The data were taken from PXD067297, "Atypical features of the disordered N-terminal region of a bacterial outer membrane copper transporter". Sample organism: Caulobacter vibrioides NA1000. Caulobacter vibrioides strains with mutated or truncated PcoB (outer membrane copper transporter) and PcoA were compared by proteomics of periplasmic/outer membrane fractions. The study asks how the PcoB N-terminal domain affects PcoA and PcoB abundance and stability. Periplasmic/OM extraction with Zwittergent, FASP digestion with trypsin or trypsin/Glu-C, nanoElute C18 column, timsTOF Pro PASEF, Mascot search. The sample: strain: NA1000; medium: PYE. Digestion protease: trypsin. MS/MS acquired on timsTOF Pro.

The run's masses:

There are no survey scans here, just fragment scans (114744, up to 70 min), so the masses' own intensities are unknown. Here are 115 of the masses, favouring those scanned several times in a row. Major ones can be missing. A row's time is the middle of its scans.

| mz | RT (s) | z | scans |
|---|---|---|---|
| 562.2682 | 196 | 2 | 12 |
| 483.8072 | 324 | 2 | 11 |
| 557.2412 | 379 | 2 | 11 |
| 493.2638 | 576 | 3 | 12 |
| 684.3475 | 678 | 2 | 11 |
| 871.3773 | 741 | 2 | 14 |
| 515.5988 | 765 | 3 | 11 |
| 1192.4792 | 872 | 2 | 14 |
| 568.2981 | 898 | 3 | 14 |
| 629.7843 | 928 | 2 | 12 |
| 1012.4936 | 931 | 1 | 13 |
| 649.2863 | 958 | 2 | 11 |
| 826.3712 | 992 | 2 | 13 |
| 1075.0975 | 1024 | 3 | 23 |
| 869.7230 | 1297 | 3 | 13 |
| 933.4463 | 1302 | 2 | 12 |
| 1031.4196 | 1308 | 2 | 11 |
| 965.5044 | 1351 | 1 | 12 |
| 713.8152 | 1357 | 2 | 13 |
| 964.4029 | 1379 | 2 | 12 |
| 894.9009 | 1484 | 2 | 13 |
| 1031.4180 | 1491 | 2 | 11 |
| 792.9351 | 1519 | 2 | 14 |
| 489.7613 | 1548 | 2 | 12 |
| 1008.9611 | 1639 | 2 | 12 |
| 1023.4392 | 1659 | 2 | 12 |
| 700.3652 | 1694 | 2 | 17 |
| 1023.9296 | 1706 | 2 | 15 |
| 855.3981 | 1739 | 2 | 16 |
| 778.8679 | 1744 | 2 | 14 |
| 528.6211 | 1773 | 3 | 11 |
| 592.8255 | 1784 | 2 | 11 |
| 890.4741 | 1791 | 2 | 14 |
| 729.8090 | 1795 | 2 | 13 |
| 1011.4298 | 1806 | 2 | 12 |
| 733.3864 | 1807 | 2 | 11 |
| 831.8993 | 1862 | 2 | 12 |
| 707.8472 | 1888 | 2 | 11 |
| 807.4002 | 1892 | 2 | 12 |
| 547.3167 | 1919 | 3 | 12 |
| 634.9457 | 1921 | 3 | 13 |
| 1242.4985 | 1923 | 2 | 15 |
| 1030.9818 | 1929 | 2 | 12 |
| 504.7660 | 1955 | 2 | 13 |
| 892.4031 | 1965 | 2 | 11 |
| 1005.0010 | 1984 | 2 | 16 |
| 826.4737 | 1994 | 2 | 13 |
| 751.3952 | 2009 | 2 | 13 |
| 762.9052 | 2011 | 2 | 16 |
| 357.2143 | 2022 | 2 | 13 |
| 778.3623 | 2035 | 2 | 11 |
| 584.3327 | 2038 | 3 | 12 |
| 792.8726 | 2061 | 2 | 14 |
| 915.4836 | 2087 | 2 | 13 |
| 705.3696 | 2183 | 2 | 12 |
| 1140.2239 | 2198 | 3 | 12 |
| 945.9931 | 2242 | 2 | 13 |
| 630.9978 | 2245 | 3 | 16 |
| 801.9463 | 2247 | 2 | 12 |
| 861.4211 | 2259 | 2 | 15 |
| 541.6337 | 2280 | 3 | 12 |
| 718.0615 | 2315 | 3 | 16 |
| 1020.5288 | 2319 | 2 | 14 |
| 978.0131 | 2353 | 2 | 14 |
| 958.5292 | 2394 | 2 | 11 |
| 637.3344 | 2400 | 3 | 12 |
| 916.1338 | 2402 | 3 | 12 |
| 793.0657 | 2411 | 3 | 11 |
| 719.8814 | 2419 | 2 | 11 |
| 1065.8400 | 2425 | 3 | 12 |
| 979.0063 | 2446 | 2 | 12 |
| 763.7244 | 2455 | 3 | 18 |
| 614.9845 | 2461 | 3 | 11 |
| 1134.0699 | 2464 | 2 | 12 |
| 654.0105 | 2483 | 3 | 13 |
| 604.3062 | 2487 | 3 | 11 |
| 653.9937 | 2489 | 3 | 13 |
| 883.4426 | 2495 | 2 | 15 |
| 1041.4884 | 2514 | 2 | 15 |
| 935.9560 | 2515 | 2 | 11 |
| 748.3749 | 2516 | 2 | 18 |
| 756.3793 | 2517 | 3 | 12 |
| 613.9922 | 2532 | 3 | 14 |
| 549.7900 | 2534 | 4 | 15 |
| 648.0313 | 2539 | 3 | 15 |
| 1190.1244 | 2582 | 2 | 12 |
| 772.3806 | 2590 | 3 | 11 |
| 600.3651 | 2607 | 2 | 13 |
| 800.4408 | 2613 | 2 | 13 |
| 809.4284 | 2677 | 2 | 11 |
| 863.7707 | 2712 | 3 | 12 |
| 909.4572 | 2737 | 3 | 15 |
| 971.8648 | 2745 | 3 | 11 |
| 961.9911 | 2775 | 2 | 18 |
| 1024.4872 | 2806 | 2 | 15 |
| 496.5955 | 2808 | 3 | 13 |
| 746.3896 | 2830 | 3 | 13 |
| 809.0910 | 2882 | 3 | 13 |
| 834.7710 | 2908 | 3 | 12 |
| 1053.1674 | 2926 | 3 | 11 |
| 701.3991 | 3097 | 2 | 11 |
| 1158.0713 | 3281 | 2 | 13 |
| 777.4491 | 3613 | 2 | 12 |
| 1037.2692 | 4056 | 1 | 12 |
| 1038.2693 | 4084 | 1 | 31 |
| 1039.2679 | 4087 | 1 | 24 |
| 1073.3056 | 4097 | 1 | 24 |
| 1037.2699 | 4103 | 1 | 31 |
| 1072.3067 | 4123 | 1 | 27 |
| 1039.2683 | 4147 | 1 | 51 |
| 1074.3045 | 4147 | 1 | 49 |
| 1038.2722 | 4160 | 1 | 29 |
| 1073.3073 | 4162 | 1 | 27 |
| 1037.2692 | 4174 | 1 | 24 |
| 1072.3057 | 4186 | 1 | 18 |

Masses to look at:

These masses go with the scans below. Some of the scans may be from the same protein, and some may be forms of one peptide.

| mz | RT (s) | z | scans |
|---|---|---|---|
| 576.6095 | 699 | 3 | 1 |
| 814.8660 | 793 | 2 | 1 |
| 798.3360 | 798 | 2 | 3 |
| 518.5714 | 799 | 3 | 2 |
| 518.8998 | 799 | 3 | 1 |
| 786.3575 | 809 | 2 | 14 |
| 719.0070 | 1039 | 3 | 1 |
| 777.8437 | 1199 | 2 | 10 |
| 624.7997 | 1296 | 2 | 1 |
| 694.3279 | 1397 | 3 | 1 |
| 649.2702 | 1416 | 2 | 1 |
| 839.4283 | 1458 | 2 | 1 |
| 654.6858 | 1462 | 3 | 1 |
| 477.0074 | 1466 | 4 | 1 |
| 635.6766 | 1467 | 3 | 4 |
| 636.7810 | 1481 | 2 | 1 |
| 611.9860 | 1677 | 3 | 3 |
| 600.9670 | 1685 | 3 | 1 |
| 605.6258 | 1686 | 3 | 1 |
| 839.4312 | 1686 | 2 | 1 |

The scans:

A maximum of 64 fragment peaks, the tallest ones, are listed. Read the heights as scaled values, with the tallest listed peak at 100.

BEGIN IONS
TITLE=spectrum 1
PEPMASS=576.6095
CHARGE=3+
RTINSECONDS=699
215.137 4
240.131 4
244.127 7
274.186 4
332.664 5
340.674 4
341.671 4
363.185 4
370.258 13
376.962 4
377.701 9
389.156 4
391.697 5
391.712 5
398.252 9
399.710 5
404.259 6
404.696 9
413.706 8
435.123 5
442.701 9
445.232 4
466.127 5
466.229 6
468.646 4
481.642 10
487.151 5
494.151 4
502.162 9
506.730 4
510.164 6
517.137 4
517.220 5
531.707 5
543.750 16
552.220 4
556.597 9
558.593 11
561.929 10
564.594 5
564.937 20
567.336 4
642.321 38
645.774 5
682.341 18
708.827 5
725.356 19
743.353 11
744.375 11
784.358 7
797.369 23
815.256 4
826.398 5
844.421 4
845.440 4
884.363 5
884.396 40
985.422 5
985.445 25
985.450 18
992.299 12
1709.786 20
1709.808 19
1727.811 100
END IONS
Peak annotations: 682.34 -> y5, 341.67 -> y5^2, 797.37 -> y6 +D, 884.40 -> y7 +S, 442.70 -> y7^2, 985.45 -> y8 +T, 543.75 -> y9^2 +T, 398.25 -> b3 +RQI, 642.32 -> b5 +ED, 844.42 -> b7 +TT, 466.23 -> b8^2 +S, 332.66 -> y5-H2O^2, 725.36 -> b6-H2O, 363.19 -> b6-H2O^2, 826.40 -> b7-H2O, 413.71 -> b7-H2O^2, 370.26 -> a3, 1727.81 -> precursor
Match: RQIEDTTSDYDKEK [probable]
From: Chaperonin GroEL (groEL, B8H163)

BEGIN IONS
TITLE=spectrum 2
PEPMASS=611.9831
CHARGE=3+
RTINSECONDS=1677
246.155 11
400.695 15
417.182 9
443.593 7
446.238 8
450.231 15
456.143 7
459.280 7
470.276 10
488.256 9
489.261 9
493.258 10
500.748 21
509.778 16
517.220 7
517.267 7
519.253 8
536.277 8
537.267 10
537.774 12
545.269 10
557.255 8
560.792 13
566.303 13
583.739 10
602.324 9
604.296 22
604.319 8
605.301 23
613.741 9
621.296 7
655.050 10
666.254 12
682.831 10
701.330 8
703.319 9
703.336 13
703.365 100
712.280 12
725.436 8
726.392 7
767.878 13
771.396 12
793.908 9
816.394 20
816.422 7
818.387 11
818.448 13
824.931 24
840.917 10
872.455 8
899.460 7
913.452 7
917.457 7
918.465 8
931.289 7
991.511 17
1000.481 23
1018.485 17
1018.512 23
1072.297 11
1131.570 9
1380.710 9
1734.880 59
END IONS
Peak annotations: 489.26 -> y5, 604.30 -> y6 +D, 703.37 -> y7 +V, 509.78 -> y10^2 +TTI, 767.88 -> y14^2, 1734.88 -> y16 +SI, 816.42 -> b7, 917.46 -> b8 +T, 1018.51 -> b9 +T, 1131.57 -> b10 +I, 566.30 -> b10^2, 899.46 -> b8-H2O, 450.23 -> b8-H2O^2, 1000.48 -> b9-H2O, 500.75 -> b9-H2O^2, 771.40 -> b15-NH3^2, 918.47 -> b8 isotope
Match: VSITK(cam)DDTTIVDGVGEK [favoured]
From: Chaperonin GroEL (groEL, B8H163), if the peptide is right

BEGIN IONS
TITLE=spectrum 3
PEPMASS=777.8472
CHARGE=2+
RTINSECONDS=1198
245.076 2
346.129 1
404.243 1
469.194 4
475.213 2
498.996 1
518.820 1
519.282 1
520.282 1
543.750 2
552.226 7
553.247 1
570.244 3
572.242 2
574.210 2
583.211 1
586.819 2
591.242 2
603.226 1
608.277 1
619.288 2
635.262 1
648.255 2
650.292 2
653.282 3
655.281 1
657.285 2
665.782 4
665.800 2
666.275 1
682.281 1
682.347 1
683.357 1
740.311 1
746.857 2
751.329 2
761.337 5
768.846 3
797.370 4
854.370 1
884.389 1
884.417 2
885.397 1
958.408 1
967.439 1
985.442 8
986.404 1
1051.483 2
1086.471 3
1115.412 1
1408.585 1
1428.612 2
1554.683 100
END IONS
Compared with scan 1, the neutral mass is about 173.13 Da lighter. The peaks in common include scan 1's y5, y6, y7, y8 and y9^2. Shifted by that mass: scan 1's b5 to 469.19 (b4 here).
Peak annotations: 404.24 -> y3 +KEK, 519.28 -> y4 +D, 682.35 -> y5 +Y, 797.37 -> y6 +D, 884.39 -> y7 +S, 985.44 -> y8 +T, 543.75 -> y9^2 +T, 665.78 -> y11^2 +ED, 469.19 -> b4, 570.24 -> b5 +T, 1408.59 -> b12, 967.44 -> y8-H2O, 657.29 -> y11-NH3^2, 552.23 -> b5-H2O, 653.28 -> b6-H2O, 740.31 -> b7-H2O, 768.85 -> precursor-H2O^2, 1554.68 -> precursor
Match: (pyro)-QIEDTTSDYDKEK [secure]
From: Chaperonin GroEL (groEL, B8H163)

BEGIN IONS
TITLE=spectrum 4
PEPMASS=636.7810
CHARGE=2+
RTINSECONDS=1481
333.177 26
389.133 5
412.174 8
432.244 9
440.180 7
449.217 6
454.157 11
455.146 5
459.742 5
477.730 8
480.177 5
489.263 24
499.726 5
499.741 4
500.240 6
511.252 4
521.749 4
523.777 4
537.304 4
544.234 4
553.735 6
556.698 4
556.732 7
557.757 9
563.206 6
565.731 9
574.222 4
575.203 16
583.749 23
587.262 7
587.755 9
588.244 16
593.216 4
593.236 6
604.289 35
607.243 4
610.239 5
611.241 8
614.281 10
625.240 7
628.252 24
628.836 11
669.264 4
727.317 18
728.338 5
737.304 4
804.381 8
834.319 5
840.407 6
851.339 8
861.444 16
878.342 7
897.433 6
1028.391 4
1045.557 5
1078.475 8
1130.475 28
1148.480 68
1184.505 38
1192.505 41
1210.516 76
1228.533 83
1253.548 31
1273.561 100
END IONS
Peak annotations: 333.18 -> y3 +GEK, 432.24 -> y4 +V, 489.26 -> y5 +G, 628.25 -> y6 +D(al), 727.32 -> y7 +V, 840.41 -> y8 +I, 521.75 -> y10^2 +TT, 610.24 -> y6-H2O
Match: DDTTIVDGVGEK, carrying an aluminium ion in place of three protons (+23.958 Da) at an undetermined site [uncertain]
From: Chaperonin GroEL (groEL, B8H163), if the peptide is right

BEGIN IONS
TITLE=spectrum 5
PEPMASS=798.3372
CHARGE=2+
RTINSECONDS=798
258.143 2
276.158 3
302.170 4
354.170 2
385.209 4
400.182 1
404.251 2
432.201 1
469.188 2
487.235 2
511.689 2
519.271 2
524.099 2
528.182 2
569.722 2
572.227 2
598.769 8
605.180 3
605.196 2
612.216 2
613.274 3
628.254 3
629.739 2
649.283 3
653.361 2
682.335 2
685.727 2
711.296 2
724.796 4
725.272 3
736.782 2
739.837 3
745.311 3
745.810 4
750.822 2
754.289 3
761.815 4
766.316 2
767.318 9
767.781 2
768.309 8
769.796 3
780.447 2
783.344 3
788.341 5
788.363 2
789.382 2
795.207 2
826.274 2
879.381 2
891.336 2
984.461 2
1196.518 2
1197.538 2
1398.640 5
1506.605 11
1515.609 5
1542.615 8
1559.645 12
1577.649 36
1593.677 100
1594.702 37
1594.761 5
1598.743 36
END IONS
Peak annotations: 276.16 -> y2 +EK, 404.25 -> y3 +K, 519.27 -> y4 +D, 682.34 -> y5 +Y, 725.27 -> b12^2, 258.14 -> y2-H2O, 891.34 -> y7-NH3, 354.17 -> b3-NH3, 469.19 -> b4-NH3
Match: QIEDTTSDYDKEK and an aluminium ion in place of three protons (+23.958 Da), position not fixed by the fragments [uncertain]
From: Chaperonin GroEL (groEL, B8H163), if the peptide is right

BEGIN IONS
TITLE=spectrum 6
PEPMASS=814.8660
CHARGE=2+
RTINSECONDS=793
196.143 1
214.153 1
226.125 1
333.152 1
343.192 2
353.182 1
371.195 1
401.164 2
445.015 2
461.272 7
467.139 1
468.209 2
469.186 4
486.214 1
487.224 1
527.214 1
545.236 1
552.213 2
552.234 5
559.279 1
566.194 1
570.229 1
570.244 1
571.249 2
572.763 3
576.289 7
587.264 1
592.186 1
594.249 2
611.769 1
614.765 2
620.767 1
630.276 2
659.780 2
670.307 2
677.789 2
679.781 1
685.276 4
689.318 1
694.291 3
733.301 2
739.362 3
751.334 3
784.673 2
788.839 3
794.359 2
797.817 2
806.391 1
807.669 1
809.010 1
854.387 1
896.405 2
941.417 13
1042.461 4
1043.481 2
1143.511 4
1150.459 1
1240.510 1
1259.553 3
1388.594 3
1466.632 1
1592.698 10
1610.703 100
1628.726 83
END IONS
Peak annotations: 461.27 -> y3 +K(cam)EK, 576.29 -> y4 +D, 739.36 -> y5 +Y, 854.39 -> y6 +D, 941.42 -> y7 +S, 1042.46 -> y8 +T, 1143.51 -> y9 +T, 694.29 -> y11^2 +ED, 371.20 -> b3 +QIE, 486.21 -> b4 +D, 587.26 -> b5 +T, 559.28 -> y4-NH3, 1240.51 -> y10-H2O, 620.77 -> y10-H2O^2, 685.28 -> y11-H2O^2, 353.18 -> b3-H2O, 468.21 -> b4-H2O, 469.19 -> b4-NH3, 570.24 -> b5-NH3, 670.31 -> b6-H2O, 1150.46 -> b10-H2O, 733.30 -> b12-NH3^2, 214.15 -> a2, 343.19 -> a3, 1628.73 -> precursor
Match: QIEDTTSDYDK(cam)EK [favoured]
From: Chaperonin GroEL (groEL, B8H163), if the peptide is right

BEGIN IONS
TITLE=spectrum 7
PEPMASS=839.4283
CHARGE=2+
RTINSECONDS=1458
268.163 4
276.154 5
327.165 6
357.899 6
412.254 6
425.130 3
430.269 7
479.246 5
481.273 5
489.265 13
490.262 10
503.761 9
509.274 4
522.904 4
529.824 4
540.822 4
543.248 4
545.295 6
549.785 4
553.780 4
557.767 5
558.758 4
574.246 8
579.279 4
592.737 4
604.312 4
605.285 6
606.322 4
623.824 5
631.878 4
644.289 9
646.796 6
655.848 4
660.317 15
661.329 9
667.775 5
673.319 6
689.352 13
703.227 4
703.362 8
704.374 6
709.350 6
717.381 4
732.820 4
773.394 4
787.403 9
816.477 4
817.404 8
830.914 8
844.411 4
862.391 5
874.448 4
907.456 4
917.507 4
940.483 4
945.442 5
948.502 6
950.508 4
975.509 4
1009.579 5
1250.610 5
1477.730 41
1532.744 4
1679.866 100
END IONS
Peak annotations: 276.15 -> y2 +EK, 489.27 -> y5 +GVG, 703.36 -> y7 +VD, 917.51 -> y9 +TI, 1477.73 -> y14, 430.27 -> b4, 545.30 -> b5 +D, 660.32 -> b6 +D, 975.51 -> b9 +TTI, 787.40 -> y15-NH3^2, 412.25 -> b4-H2O, 844.41 -> b8-H2O, 479.25 -> b9-H2O^2, 830.91 -> precursor-NH3^2
Match: SITKDDTTIVDGVGEK [secure]
From: Chaperonin GroEL (groEL, B8H163)

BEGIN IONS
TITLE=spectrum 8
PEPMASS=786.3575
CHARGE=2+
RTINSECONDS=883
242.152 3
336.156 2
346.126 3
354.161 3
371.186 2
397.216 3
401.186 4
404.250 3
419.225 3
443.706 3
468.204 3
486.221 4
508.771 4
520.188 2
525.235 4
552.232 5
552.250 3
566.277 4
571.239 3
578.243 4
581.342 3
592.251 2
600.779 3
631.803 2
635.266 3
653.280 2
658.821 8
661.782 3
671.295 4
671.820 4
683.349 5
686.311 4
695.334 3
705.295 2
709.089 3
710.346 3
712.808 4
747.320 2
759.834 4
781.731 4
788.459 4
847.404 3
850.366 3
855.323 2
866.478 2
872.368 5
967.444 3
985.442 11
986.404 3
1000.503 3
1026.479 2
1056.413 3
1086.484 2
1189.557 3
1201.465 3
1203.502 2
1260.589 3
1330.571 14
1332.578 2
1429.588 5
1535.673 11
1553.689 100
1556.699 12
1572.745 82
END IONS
Relative to scan 3, this peptide measures about 17.02 Da heavier. The peaks in common include that scan's y3 and y8. Moved by the same mass: scan 3's b4 to 486.22.
Peak annotations: 404.25 -> y3 +KEK, 985.44 -> y8, 1086.48 -> y9 +T, 1330.57 -> y11 +ED, 242.15 -> b2 +QI, 371.19 -> b3 +E, 486.22 -> b4 +D, 967.44 -> y8-H2O, 592.25 -> y10-H2O^2, 354.16 -> b3-NH3, 468.20 -> b4-H2O, 671.30 -> b6-NH3, 872.37 -> b8-H2O
Match: QIEDTTSDYDKEK [probable]
From: Chaperonin GroEL (groEL, B8H163)

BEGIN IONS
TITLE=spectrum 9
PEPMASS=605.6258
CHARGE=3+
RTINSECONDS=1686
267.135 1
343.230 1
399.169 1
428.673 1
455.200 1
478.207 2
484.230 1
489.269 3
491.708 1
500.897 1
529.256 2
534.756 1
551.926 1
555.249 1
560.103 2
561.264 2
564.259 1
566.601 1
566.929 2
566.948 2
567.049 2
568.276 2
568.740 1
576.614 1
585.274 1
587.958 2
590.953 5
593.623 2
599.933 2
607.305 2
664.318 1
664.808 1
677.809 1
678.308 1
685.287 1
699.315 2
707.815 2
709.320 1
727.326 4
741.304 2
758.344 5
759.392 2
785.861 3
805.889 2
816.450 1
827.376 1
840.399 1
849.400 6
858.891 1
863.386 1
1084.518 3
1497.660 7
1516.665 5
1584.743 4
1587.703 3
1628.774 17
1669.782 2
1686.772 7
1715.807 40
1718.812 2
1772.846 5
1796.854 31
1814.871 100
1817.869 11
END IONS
Peak annotations: 489.27 -> y5, 741.30 -> y7 +VD(ca), 707.82 -> y13^2, 758.34 -> y14^2 +T, 1628.77 -> y15 +I, 1715.81 -> y16 +S, 759.39 -> b7, 699.32 -> y13-NH3^2, 1497.66 -> y14-H2O, 805.89 -> y15-H2O^2, 849.40 -> y16-H2O^2, 1814.87 -> precursor
Match: VSITKDDTTIVDGVGEK with a calcium ion in place of two protons (+37.947 Da) (unlocalised) [uncertain]
From: Chaperonin GroEL (groEL, B8H163), if the peptide is right

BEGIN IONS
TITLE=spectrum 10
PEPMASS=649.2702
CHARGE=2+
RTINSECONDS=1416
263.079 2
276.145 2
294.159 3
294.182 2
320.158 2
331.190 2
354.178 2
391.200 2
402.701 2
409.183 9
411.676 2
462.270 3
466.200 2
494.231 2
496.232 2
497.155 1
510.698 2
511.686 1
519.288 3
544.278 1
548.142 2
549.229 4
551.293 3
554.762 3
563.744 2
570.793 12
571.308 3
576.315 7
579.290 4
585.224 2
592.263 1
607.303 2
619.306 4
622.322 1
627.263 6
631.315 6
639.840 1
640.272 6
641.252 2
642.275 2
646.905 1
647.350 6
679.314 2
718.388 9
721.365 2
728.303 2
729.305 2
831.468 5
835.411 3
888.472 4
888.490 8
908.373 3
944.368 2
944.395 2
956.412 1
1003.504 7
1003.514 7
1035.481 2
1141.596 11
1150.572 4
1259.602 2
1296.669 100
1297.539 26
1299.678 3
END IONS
Peak annotations: 627.26 -> y5, 728.30 -> y6 +T, 944.40 -> y8 +DT, 640.27 -> precursor-H2O^2, 1297.54 -> precursor
Match: (pyro)-QIEDTTSDYDK [probable]
From: Chaperonin GroEL (groEL, B8H163)
Further peaks fit a co-eluting peptide: GVHDGLAAGGPAFK (2+), giving 294.18 -> y2, 409.18 -> b4, 462.27 -> y4, 576.32 -> y6, 579.29 -> b6, 647.35 -> y7, 718.39 -> y8, 721.37 -> b8, 831.47 -> y9, 835.41 -> b10, 888.49 -> y10, 1003.51 -> y11

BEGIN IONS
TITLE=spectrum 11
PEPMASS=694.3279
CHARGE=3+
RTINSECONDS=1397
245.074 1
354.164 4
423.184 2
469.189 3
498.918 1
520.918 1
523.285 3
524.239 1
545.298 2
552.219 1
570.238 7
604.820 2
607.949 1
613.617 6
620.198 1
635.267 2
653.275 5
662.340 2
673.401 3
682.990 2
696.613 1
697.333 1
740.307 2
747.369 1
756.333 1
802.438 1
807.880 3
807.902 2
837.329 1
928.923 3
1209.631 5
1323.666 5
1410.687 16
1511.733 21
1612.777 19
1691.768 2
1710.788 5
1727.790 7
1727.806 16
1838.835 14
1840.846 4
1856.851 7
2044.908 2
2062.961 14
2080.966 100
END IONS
Relative to scan 3, this peptide measures about 526.28 Da heavier. Recurring here: that scan's b4 and b5. Shifted by that mass, divided by the ion's charge: scan 3's y6 to 1323.67 (y10 here), y7 to 1410.69 (y11 here), y8 to 1511.73 (y12 here), y11^2 to 928.92 (y15^2 here).
Peak annotations: 545.30 -> y4, 673.40 -> y5 +K, 802.44 -> y6 +E, 523.29 -> y8^2 +DK, 604.82 -> y9^2 +Y, 1323.67 -> y10 +D, 662.34 -> y10^2, 1410.69 -> y11 +S, 1511.73 -> y12 +T, 1612.78 -> y13 +T, 1727.81 -> y14 +D, 1856.85 -> y15 +E, 928.92 -> y15^2, 354.16 -> b3 +(pyro)-QIE, 469.19 -> b4 +D, 570.24 -> b5 +T, 697.33 -> y11-NH3^2, 747.37 -> y12-H2O^2, 1710.79 -> y14-NH3, 1838.84 -> y15-H2O, 653.28 -> b6-H2O, 740.31 -> b7-H2O, 2080.97 -> precursor
Match: (pyro)-QIEDTTSDYDKEKLQER [secure]
From: Chaperonin GroEL (groEL, B8H163)

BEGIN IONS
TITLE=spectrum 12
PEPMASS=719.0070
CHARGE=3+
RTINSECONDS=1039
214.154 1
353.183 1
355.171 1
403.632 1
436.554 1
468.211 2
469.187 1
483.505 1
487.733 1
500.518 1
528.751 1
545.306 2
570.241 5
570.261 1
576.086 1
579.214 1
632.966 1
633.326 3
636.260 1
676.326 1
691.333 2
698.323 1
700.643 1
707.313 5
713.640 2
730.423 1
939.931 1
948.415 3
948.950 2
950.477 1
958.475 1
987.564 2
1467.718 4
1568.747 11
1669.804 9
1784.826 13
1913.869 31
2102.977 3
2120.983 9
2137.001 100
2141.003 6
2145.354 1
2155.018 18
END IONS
Compared with scan 8, the neutral mass is about 583.30 Da heavier. Moved by the same mass: that scan's y3 to 987.56 (y7 here), y8 to 1568.75 (y12 here), y9 to 1669.80 (y13 here), y11 to 1913.87 (y15 here).
Peak annotations: 545.31 -> y4, 730.42 -> y5 +K(cam), 987.56 -> y7 +KE, 633.33 -> y9^2 +YD, 1467.72 -> y11 +SD, 1568.75 -> y12 +T, 1669.80 -> y13 +T, 1784.83 -> y14 +D, 1913.87 -> y15 +E, 676.33 -> y16^3 +I, 353.18 -> b3-H2O, 468.21 -> b4-H2O, 469.19 -> b4-NH3, 570.24 -> b5-NH3, 214.15 -> a2, 2155.02 -> precursor
Match: QIEDTTSDYDKEK(cam)LQER [favoured]
From: Chaperonin GroEL (groEL, B8H163), if the peptide is right

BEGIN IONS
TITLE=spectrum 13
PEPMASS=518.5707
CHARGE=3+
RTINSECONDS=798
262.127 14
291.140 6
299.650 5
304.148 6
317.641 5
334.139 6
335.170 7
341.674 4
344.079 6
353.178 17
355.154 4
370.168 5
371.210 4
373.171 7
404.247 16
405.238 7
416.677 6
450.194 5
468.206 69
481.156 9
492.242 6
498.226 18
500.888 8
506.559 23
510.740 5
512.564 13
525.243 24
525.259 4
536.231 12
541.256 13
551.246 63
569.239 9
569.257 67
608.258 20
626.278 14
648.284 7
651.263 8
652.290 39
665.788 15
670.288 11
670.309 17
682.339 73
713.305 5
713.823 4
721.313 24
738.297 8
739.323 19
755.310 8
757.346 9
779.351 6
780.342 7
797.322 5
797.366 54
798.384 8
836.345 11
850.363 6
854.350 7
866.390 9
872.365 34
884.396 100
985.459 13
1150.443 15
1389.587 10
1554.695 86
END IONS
Peak annotations: 404.25 -> y3 +KEK, 682.34 -> y5 +YD, 341.67 -> y5^2, 797.37 -> y6 +D, 884.40 -> y7 +S, 985.46 -> y8 +T, 353.18 -> b3 +QIE(-h2o), 468.21 -> b4 +D, 569.26 -> b5 +T, 670.31 -> b6 +T, 757.35 -> b7 +S, 872.37 -> b8 +D, 1150.44 -> b10 +YD, 779.35 -> y6-H2O, 780.34 -> y6-NH3, 866.39 -> y7-H2O, 335.17 -> b3-H2O, 450.19 -> b4-H2O, 551.25 -> b5-H2O, 652.29 -> b6-H2O, 739.32 -> b7-H2O, 854.35 -> b8-H2O, 1389.59 -> b12-H2O, 512.56 -> precursor-H2O^3, 373.17 -> internal-DKE, 481.16 -> internal-SDYD, 536.23 -> internal-YDKE
Match: QIE(-h2o)DTTSDYDKEK [uncertain]; else QIED(-h2o)TTSDYDKEK [outside chance]
From: Chaperonin GroEL (groEL, B8H163), if the peptide is right

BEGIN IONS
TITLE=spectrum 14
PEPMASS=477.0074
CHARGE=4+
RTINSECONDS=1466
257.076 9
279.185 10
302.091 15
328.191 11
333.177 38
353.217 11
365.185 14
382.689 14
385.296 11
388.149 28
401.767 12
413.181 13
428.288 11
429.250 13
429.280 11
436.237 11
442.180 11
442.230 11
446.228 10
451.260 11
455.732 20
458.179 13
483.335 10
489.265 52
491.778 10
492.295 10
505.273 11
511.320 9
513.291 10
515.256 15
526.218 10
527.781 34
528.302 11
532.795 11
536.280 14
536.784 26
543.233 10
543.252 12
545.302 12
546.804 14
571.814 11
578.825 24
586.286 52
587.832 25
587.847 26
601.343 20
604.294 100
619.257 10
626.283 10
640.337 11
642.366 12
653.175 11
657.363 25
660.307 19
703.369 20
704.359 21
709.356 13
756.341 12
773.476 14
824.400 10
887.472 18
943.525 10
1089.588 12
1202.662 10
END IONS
Against scan 7, the neutral mass is about 227.16 Da heavier. Recurring here: that scan's y5 and y7. Shifted by that mass: that scan's b6 to 887.47 (b8 here), b9 to 1202.66 (b11 here).
Peak annotations: 333.18 -> y3 +GEK, 489.27 -> y5 +GV, 604.29 -> y6 +D, 703.37 -> y7 +V, 428.29 -> b4, 887.47 -> b8, 1089.59 -> b10 +TT, 545.30 -> b10^2, 1202.66 -> b11 +I, 586.29 -> y6-H2O, 511.32 -> b5-H2O, 536.28 -> b10-H2O^2, 536.78 -> b10-NH3^2, 642.37 -> b12-H2O^2
Match: KVSITKDDTTIVDGVGEK [probable]
From: Chaperonin GroEL (groEL, B8H163)

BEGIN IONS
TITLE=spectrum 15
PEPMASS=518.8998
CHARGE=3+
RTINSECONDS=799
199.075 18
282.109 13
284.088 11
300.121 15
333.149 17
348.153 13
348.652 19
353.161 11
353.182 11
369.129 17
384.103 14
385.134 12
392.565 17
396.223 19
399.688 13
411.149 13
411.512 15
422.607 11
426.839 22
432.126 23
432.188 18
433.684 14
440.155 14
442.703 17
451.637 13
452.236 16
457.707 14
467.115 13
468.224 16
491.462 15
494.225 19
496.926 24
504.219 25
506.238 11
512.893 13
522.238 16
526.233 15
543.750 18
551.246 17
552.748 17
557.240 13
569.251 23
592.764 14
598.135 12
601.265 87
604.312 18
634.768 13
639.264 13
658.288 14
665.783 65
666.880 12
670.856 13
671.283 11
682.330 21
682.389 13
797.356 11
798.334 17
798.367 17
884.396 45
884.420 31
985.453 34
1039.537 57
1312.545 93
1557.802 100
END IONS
The same neutral mass as scan 3, in a different charge state, but 7 min earlier. Shared peaks include scan 3's y6, y7, y8, y9^2 and y11^2.
Peak annotations: 682.33 -> y5, 797.36 -> y6 +D, 884.40 -> y7 +S, 442.70 -> y7^2, 985.45 -> y8 +T, 543.75 -> y9^2 +T, 601.27 -> y10^2 +D, 665.78 -> y11^2 +E, 671.28 -> b6, 1312.55 -> y11-H2O, 512.89 -> precursor-H2O^3
Match: (pyro)-QIEDTTSDYDKEK [secure]
From: Chaperonin GroEL (groEL, B8H163)

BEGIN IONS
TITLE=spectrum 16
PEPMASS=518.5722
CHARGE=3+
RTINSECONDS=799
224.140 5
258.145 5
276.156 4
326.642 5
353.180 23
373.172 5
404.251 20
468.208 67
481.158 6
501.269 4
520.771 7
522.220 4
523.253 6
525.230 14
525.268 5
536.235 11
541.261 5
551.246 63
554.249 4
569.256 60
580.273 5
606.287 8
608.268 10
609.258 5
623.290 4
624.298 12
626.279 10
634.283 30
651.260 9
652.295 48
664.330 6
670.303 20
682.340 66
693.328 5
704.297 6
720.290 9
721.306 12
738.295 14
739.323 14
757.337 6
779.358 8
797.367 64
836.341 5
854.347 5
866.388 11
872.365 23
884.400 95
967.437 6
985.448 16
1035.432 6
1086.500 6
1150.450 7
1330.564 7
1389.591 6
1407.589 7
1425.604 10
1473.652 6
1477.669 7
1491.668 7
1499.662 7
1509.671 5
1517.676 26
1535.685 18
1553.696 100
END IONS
Peak annotations: 276.16 -> y2 +EK, 404.25 -> y3 +K, 682.34 -> y5 +YD, 797.37 -> y6 +D, 884.40 -> y7 +S, 985.45 -> y8 +T, 1086.50 -> y9 +T, 468.21 -> b4, 569.26 -> b5 +T, 670.30 -> b6 +T, 757.34 -> b7 +S, 872.37 -> b8 +D, 1035.43 -> b9 +Y, 1150.45 -> b10 +D, 1407.59 -> b12 +KE, 704.30 -> b12^2, 258.15 -> y2-H2O, 501.27 -> y4-H2O, 664.33 -> y5-H2O, 779.36 -> y6-H2O, 866.39 -> y7-H2O, 967.44 -> y8-H2O, 224.14 -> b2-H2O, 353.18 -> b3-H2O, 551.25 -> b5-H2O, 652.30 -> b6-H2O, 739.32 -> b7-H2O, 854.35 -> b8-H2O, 1389.59 -> b12-H2O, 541.26 -> a5, 1553.70 -> precursor, 373.17 -> internal-DKE, 481.16 -> internal-SDYD, 522.22 -> internal-DYDK, 536.24 -> internal-YDKE
Match: QIED(-h2o)TTSDYDKEK [uncertain]; else QIE(-h2o)DTTSDYDKEK [outside chance]; else QIEDT(-h2o)TSDYDKEK [outside chance]
From: Chaperonin GroEL (groEL, B8H163)

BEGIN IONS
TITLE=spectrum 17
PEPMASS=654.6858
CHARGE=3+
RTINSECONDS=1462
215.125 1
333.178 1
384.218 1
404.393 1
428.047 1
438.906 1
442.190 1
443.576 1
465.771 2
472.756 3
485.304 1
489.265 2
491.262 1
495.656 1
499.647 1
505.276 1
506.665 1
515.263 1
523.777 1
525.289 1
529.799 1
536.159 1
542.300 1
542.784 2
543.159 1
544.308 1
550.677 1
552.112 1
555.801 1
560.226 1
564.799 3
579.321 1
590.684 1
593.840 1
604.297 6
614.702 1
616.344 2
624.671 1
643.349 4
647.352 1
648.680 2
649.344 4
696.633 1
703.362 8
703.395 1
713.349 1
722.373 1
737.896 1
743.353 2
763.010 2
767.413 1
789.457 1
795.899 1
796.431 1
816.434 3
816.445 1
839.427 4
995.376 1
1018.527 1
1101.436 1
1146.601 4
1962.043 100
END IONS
Compared with scan 14, this peptide measures about 57.04 Da heavier. Recurring here: that scan's y3, y5, y6 and y7. Shifted by that mass: scan 14's b10 to 1146.60.
Peak annotations: 333.18 -> y3 +GEK, 489.27 -> y5 +GV, 604.30 -> y6 +D, 703.36 -> y7 +V, 816.45 -> y8 +I, 1018.53 -> y10 +TT, 795.90 -> y15^2, 839.43 -> y16^2 +S, 485.30 -> b4, 472.76 -> b8^2, 1146.60 -> b10 +TT, 564.80 -> b10-H2O^2, 648.68 -> precursor-H2O^3, 1962.04 -> precursor
Match: K(cam)VSITKDDTTIVDGVGEK [favoured]; else (cam)-KVSITKDDTTIVDGVGEK [outside chance]
From: Chaperonin GroEL (groEL, B8H163), if the peptide is right

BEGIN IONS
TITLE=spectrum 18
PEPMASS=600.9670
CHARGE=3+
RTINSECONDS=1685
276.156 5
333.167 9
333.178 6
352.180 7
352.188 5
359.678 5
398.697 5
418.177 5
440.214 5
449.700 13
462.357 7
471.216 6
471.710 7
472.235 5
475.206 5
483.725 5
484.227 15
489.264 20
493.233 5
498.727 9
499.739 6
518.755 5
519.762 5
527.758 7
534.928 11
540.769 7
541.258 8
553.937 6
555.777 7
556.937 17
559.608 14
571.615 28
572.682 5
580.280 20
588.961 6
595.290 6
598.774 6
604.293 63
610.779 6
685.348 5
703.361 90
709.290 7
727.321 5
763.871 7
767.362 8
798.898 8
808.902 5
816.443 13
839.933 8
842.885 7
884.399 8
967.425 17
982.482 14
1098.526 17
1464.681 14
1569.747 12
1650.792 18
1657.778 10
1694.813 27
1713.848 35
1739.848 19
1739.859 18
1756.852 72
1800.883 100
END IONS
Peak annotations: 276.16 -> y2 +EK, 333.18 -> y3 +G, 489.26 -> y5 +GV, 604.29 -> y6 +D, 703.36 -> y7 +V, 352.19 -> y7^2, 816.44 -> y8 +I, 884.40 -> b8, 493.23 -> b9^2 +T, 1098.53 -> b10 +I, 472.24 -> y5-NH3, 685.35 -> y7-H2O, 798.90 -> y15-H2O^2, 842.89 -> y16-NH3^2, 967.43 -> b9-H2O, 484.23 -> b9-H2O^2, 540.77 -> b10-H2O^2, 541.26 -> b10-NH3^2, 595.29 -> precursor-NH3^3, 1800.88 -> precursor
Match: VSITKDDTTIVDGVGEK + an aluminium ion in place of three protons (+23.958 Da) (site open) [uncertain]
From: Chaperonin GroEL (groEL, B8H163), if the peptide is right

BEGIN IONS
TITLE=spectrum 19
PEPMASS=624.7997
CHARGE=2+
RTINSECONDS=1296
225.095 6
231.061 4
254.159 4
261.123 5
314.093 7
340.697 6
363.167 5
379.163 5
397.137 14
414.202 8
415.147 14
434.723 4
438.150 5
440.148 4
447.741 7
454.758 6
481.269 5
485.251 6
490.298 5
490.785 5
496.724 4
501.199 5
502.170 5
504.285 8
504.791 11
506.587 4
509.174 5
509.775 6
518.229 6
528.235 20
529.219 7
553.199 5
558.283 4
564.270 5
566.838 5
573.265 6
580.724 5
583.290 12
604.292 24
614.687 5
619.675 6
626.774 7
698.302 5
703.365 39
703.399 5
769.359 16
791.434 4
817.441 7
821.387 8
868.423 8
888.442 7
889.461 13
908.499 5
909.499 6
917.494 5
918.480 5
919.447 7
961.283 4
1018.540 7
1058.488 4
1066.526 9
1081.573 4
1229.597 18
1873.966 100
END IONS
Relative to scan 7, this peptide measures about 429.26 Da lighter. The peaks in common include scan 7's y7 and y9. Shifted by that mass: that scan's b6 to 231.06 (b2 here).
Peak annotations: 604.29 -> y6, 703.37 -> y7 +V, 917.49 -> y9 +TI, 1018.54 -> y10 +T, 509.78 -> y10^2, 231.06 -> b2 +DD, 558.28 -> y11-H2O^2, 415.15 -> b4-H2O, 528.24 -> b5-H2O
Match: DDTTIVDGVGEK [probable]
From: Chaperonin GroEL (groEL, B8H163)
Further peaks fit a co-eluting peptide: KRPYYSIVVADSHSPR (3+), giving 583.29 -> y5, 769.36 -> y7, 868.42 -> y8, 908.50 -> b7

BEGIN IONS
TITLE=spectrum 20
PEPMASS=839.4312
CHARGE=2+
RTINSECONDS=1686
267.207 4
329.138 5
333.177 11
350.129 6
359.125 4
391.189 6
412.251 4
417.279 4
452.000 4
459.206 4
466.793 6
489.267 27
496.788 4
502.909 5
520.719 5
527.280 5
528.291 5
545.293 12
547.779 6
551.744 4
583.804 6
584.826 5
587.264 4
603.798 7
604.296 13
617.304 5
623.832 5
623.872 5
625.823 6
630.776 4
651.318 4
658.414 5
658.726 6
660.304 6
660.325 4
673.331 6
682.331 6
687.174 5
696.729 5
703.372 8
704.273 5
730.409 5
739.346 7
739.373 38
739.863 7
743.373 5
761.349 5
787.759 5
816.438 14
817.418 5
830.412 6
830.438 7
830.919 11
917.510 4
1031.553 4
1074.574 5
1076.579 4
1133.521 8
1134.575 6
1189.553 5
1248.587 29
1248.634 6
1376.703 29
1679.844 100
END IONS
The same precursor as scan 7, but 4 min later. Recurring here: scan 7's b5, b6, y5, y7 and y9.
Peak annotations: 333.18 -> y3 +GEK, 489.27 -> y5 +GV, 604.30 -> y6 +D, 703.37 -> y7 +V, 816.44 -> y8 +I, 917.51 -> y9 +T, 1248.59 -> y12 +DDT, 1376.70 -> y13 +K, 739.37 -> y14^2 +T, 545.29 -> b5, 660.33 -> b6 +D, 1074.57 -> b10, 587.26 -> y6-NH3, 412.25 -> b4-H2O, 527.28 -> b5-H2O, 830.44 -> precursor-H2O^2, 830.92 -> precursor-NH3^2
Match: SITKDDTTIVDGVGEK [secure]
From: Chaperonin GroEL (groEL, B8H163)

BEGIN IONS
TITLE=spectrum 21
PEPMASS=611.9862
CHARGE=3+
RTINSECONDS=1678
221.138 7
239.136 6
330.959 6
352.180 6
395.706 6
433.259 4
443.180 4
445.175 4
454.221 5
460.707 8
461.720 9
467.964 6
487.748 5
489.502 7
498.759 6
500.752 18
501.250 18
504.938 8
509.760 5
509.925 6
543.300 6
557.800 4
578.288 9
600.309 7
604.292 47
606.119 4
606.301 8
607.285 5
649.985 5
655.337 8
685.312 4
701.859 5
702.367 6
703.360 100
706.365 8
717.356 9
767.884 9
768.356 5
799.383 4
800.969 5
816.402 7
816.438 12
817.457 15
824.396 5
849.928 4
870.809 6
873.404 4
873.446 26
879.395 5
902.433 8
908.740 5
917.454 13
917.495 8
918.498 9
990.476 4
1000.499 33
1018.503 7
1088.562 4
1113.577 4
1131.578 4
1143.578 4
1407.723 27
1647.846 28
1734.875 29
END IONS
Compared with scan 14, this peptide measures about 71.06 Da lighter. The peaks in common include scan 14's y6 and y7. Shifted by that mass, divided by the ion's charge: that scan's b8 to 816.40 (b7 here), b10 to 1018.50 (b9 here), b10^2 to 509.76 (b9^2 here), b11 to 1131.58 (b10 here).
Peak annotations: 604.29 -> y6, 703.36 -> y7 +V, 352.18 -> y7^2, 816.44 -> y8 +I, 917.50 -> y9 +T, 717.36 -> y13^2, 767.88 -> y14^2 +T, 1647.85 -> y15 +I, 1734.88 -> y16 +S, 816.40 -> b7, 917.45 -> b8 +T, 1018.50 -> b9 +T, 509.76 -> b9^2, 1131.58 -> b10 +I, 701.86 -> b13^2 +VDG, 799.38 -> b7-NH3, 1000.50 -> b9-H2O, 500.75 -> b9-H2O^2, 501.25 -> b9-NH3^2, 1113.58 -> b10-H2O, 606.30 -> precursor-NH3^3, 702.37 -> b13^2 isotope
Match: VSITK(cam)DDTTIVDGVGEK [favoured]
From: Chaperonin GroEL (groEL, B8H163), if the peptide is right

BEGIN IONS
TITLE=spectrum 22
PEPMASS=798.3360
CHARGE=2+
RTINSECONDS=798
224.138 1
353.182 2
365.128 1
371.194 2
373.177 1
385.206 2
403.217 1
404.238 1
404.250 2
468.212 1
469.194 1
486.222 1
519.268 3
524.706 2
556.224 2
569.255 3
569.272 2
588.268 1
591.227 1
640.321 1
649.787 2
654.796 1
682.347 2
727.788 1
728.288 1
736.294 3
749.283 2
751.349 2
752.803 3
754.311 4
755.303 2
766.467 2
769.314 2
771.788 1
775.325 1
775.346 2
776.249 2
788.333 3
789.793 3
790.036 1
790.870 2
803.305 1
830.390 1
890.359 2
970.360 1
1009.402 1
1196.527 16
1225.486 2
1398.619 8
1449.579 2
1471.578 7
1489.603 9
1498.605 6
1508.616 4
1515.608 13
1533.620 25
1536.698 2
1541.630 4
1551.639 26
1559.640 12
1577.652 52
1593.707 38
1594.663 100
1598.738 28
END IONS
Peak annotations: 404.25 -> y3 +KEK, 519.27 -> y4 +D, 682.35 -> y5 +Y, 1009.40 -> y8 +TSD(al), 1225.49 -> y10 +DT, 371.19 -> b3 +QIE, 486.22 -> b4 +D, 775.35 -> b7 +TTS, 1449.58 -> b12, 803.31 -> y6-H2O, 890.36 -> y7-H2O, 224.14 -> b2-H2O, 353.18 -> b3-H2O, 468.21 -> b4-H2O, 469.19 -> b4-NH3, 569.26 -> b5-H2O
Match: QIEDTTSDYDKEK with an aluminium ion in place of three protons (+23.958 Da) (unlocalised) [uncertain]
From: Chaperonin GroEL (groEL, B8H163), if the peptide is right

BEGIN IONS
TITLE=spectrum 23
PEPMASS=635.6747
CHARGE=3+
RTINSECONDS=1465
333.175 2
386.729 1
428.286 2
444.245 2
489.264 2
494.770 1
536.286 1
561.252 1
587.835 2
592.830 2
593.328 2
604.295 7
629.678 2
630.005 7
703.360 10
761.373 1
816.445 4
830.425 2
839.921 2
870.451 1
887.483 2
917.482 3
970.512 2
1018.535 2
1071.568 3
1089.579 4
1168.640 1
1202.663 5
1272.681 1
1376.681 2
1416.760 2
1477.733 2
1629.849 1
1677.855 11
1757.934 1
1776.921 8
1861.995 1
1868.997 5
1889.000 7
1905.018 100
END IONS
The same neutral mass as scan 14, at another charge and at about the same time. Recurring here: scan 14's b4, b8, b10, b11, y3, y5, y6 and y7.
Peak annotations: 333.18 -> y3 +GEK, 489.26 -> y5 +GV, 604.30 -> y6 +D, 703.36 -> y7 +V, 816.45 -> y8 +I, 917.48 -> y9 +T, 1018.54 -> y10 +T, 1376.68 -> y13 +KDD, 1477.73 -> y14 +T, 1677.86 -> y16 +SI, 1776.92 -> y17 +V, 428.29 -> b4, 386.73 -> b7^2 +TKD, 887.48 -> b8 +D, 444.25 -> b8^2, 494.77 -> b9^2 +T, 1089.58 -> b10 +T, 1202.66 -> b11 +I, 1416.76 -> b13 +VD, 1629.85 -> b16 +GVG, 830.43 -> y16-H2O^2, 870.45 -> b8-NH3, 970.51 -> b9-H2O, 1071.57 -> b10-H2O, 536.29 -> b10-H2O^2, 592.83 -> b11-H2O^2, 593.33 -> b11-NH3^2, 629.68 -> precursor-H2O^3, 630.01 -> precursor-NH3^3, 1905.02 -> precursor
Match: KVSITKDDTTIVDGVGEK [secure]
From: Chaperonin GroEL (groEL, B8H163)

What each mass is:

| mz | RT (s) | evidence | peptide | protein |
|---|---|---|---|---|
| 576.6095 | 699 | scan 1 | RQIEDTTSDYDKEK | groEL |
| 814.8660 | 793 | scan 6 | QIEDTTSDYDK(cam)EK (uncertain) | groEL, if the peptide is right |
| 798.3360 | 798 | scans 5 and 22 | QIEDTTSDYDKEK, carrying an aluminium ion in place of three protons (+23.958 Da) at an undetermined site (only a guess) | groEL, if the peptide is right |
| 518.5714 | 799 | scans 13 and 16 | QIE(-h2o)DTTSDYDKEK (only a guess) | groEL, if the peptide is right |
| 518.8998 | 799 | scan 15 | (pyro)-QIEDTTSDYDKEK | groEL |
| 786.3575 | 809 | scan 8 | QIEDTTSDYDKEK | groEL |
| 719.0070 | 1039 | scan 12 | QIEDTTSDYDKEK(cam)LQER (uncertain) | groEL, if the peptide is right |
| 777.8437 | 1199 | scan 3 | (pyro)-QIEDTTSDYDKEK | groEL |
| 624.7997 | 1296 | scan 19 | DDTTIVDGVGEK | groEL |
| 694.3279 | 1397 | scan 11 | (pyro)-QIEDTTSDYDKEKLQER | groEL |
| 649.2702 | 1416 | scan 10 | (pyro)-QIEDTTSDYDK | groEL |
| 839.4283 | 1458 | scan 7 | SITKDDTTIVDGVGEK | groEL |
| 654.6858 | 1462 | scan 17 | K(cam)VSITKDDTTIVDGVGEK (uncertain) | groEL, if the peptide is right |
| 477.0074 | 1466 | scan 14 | KVSITKDDTTIVDGVGEK | groEL |
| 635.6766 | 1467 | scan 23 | KVSITKDDTTIVDGVGEK | groEL |
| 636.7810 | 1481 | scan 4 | DDTTIVDGVGEK + an aluminium ion in place of three protons (+23.958 Da) (site open) (only a guess) | groEL, if the peptide is right |
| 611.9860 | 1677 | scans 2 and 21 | VSITK(cam)DDTTIVDGVGEK (uncertain) | groEL, if the peptide is right |
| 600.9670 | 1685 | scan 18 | VSITKDDTTIVDGVGEK plus an aluminium ion in place of three protons (+23.958 Da), site not determined (only a guess) | groEL, if the peptide is right |
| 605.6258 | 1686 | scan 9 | VSITKDDTTIVDGVGEK with a calcium ion in place of two protons (+37.947 Da) (unlocalised) (only a guess) | groEL, if the peptide is right |
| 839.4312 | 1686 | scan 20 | SITKDDTTIVDGVGEK | groEL |

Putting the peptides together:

- Scans 1, 3, 7, 8, 10, 11, 14, 15, 16, 19, 20 and 23: 7 peptides of Chaperonin GroEL (groEL, B8H163). These scans cover residues 322-339 and 351-368 of its 547 residues. Scans 2, 4, 5, 6, 9, 12, 13, 17, 18, 21 and 22 may belong here too.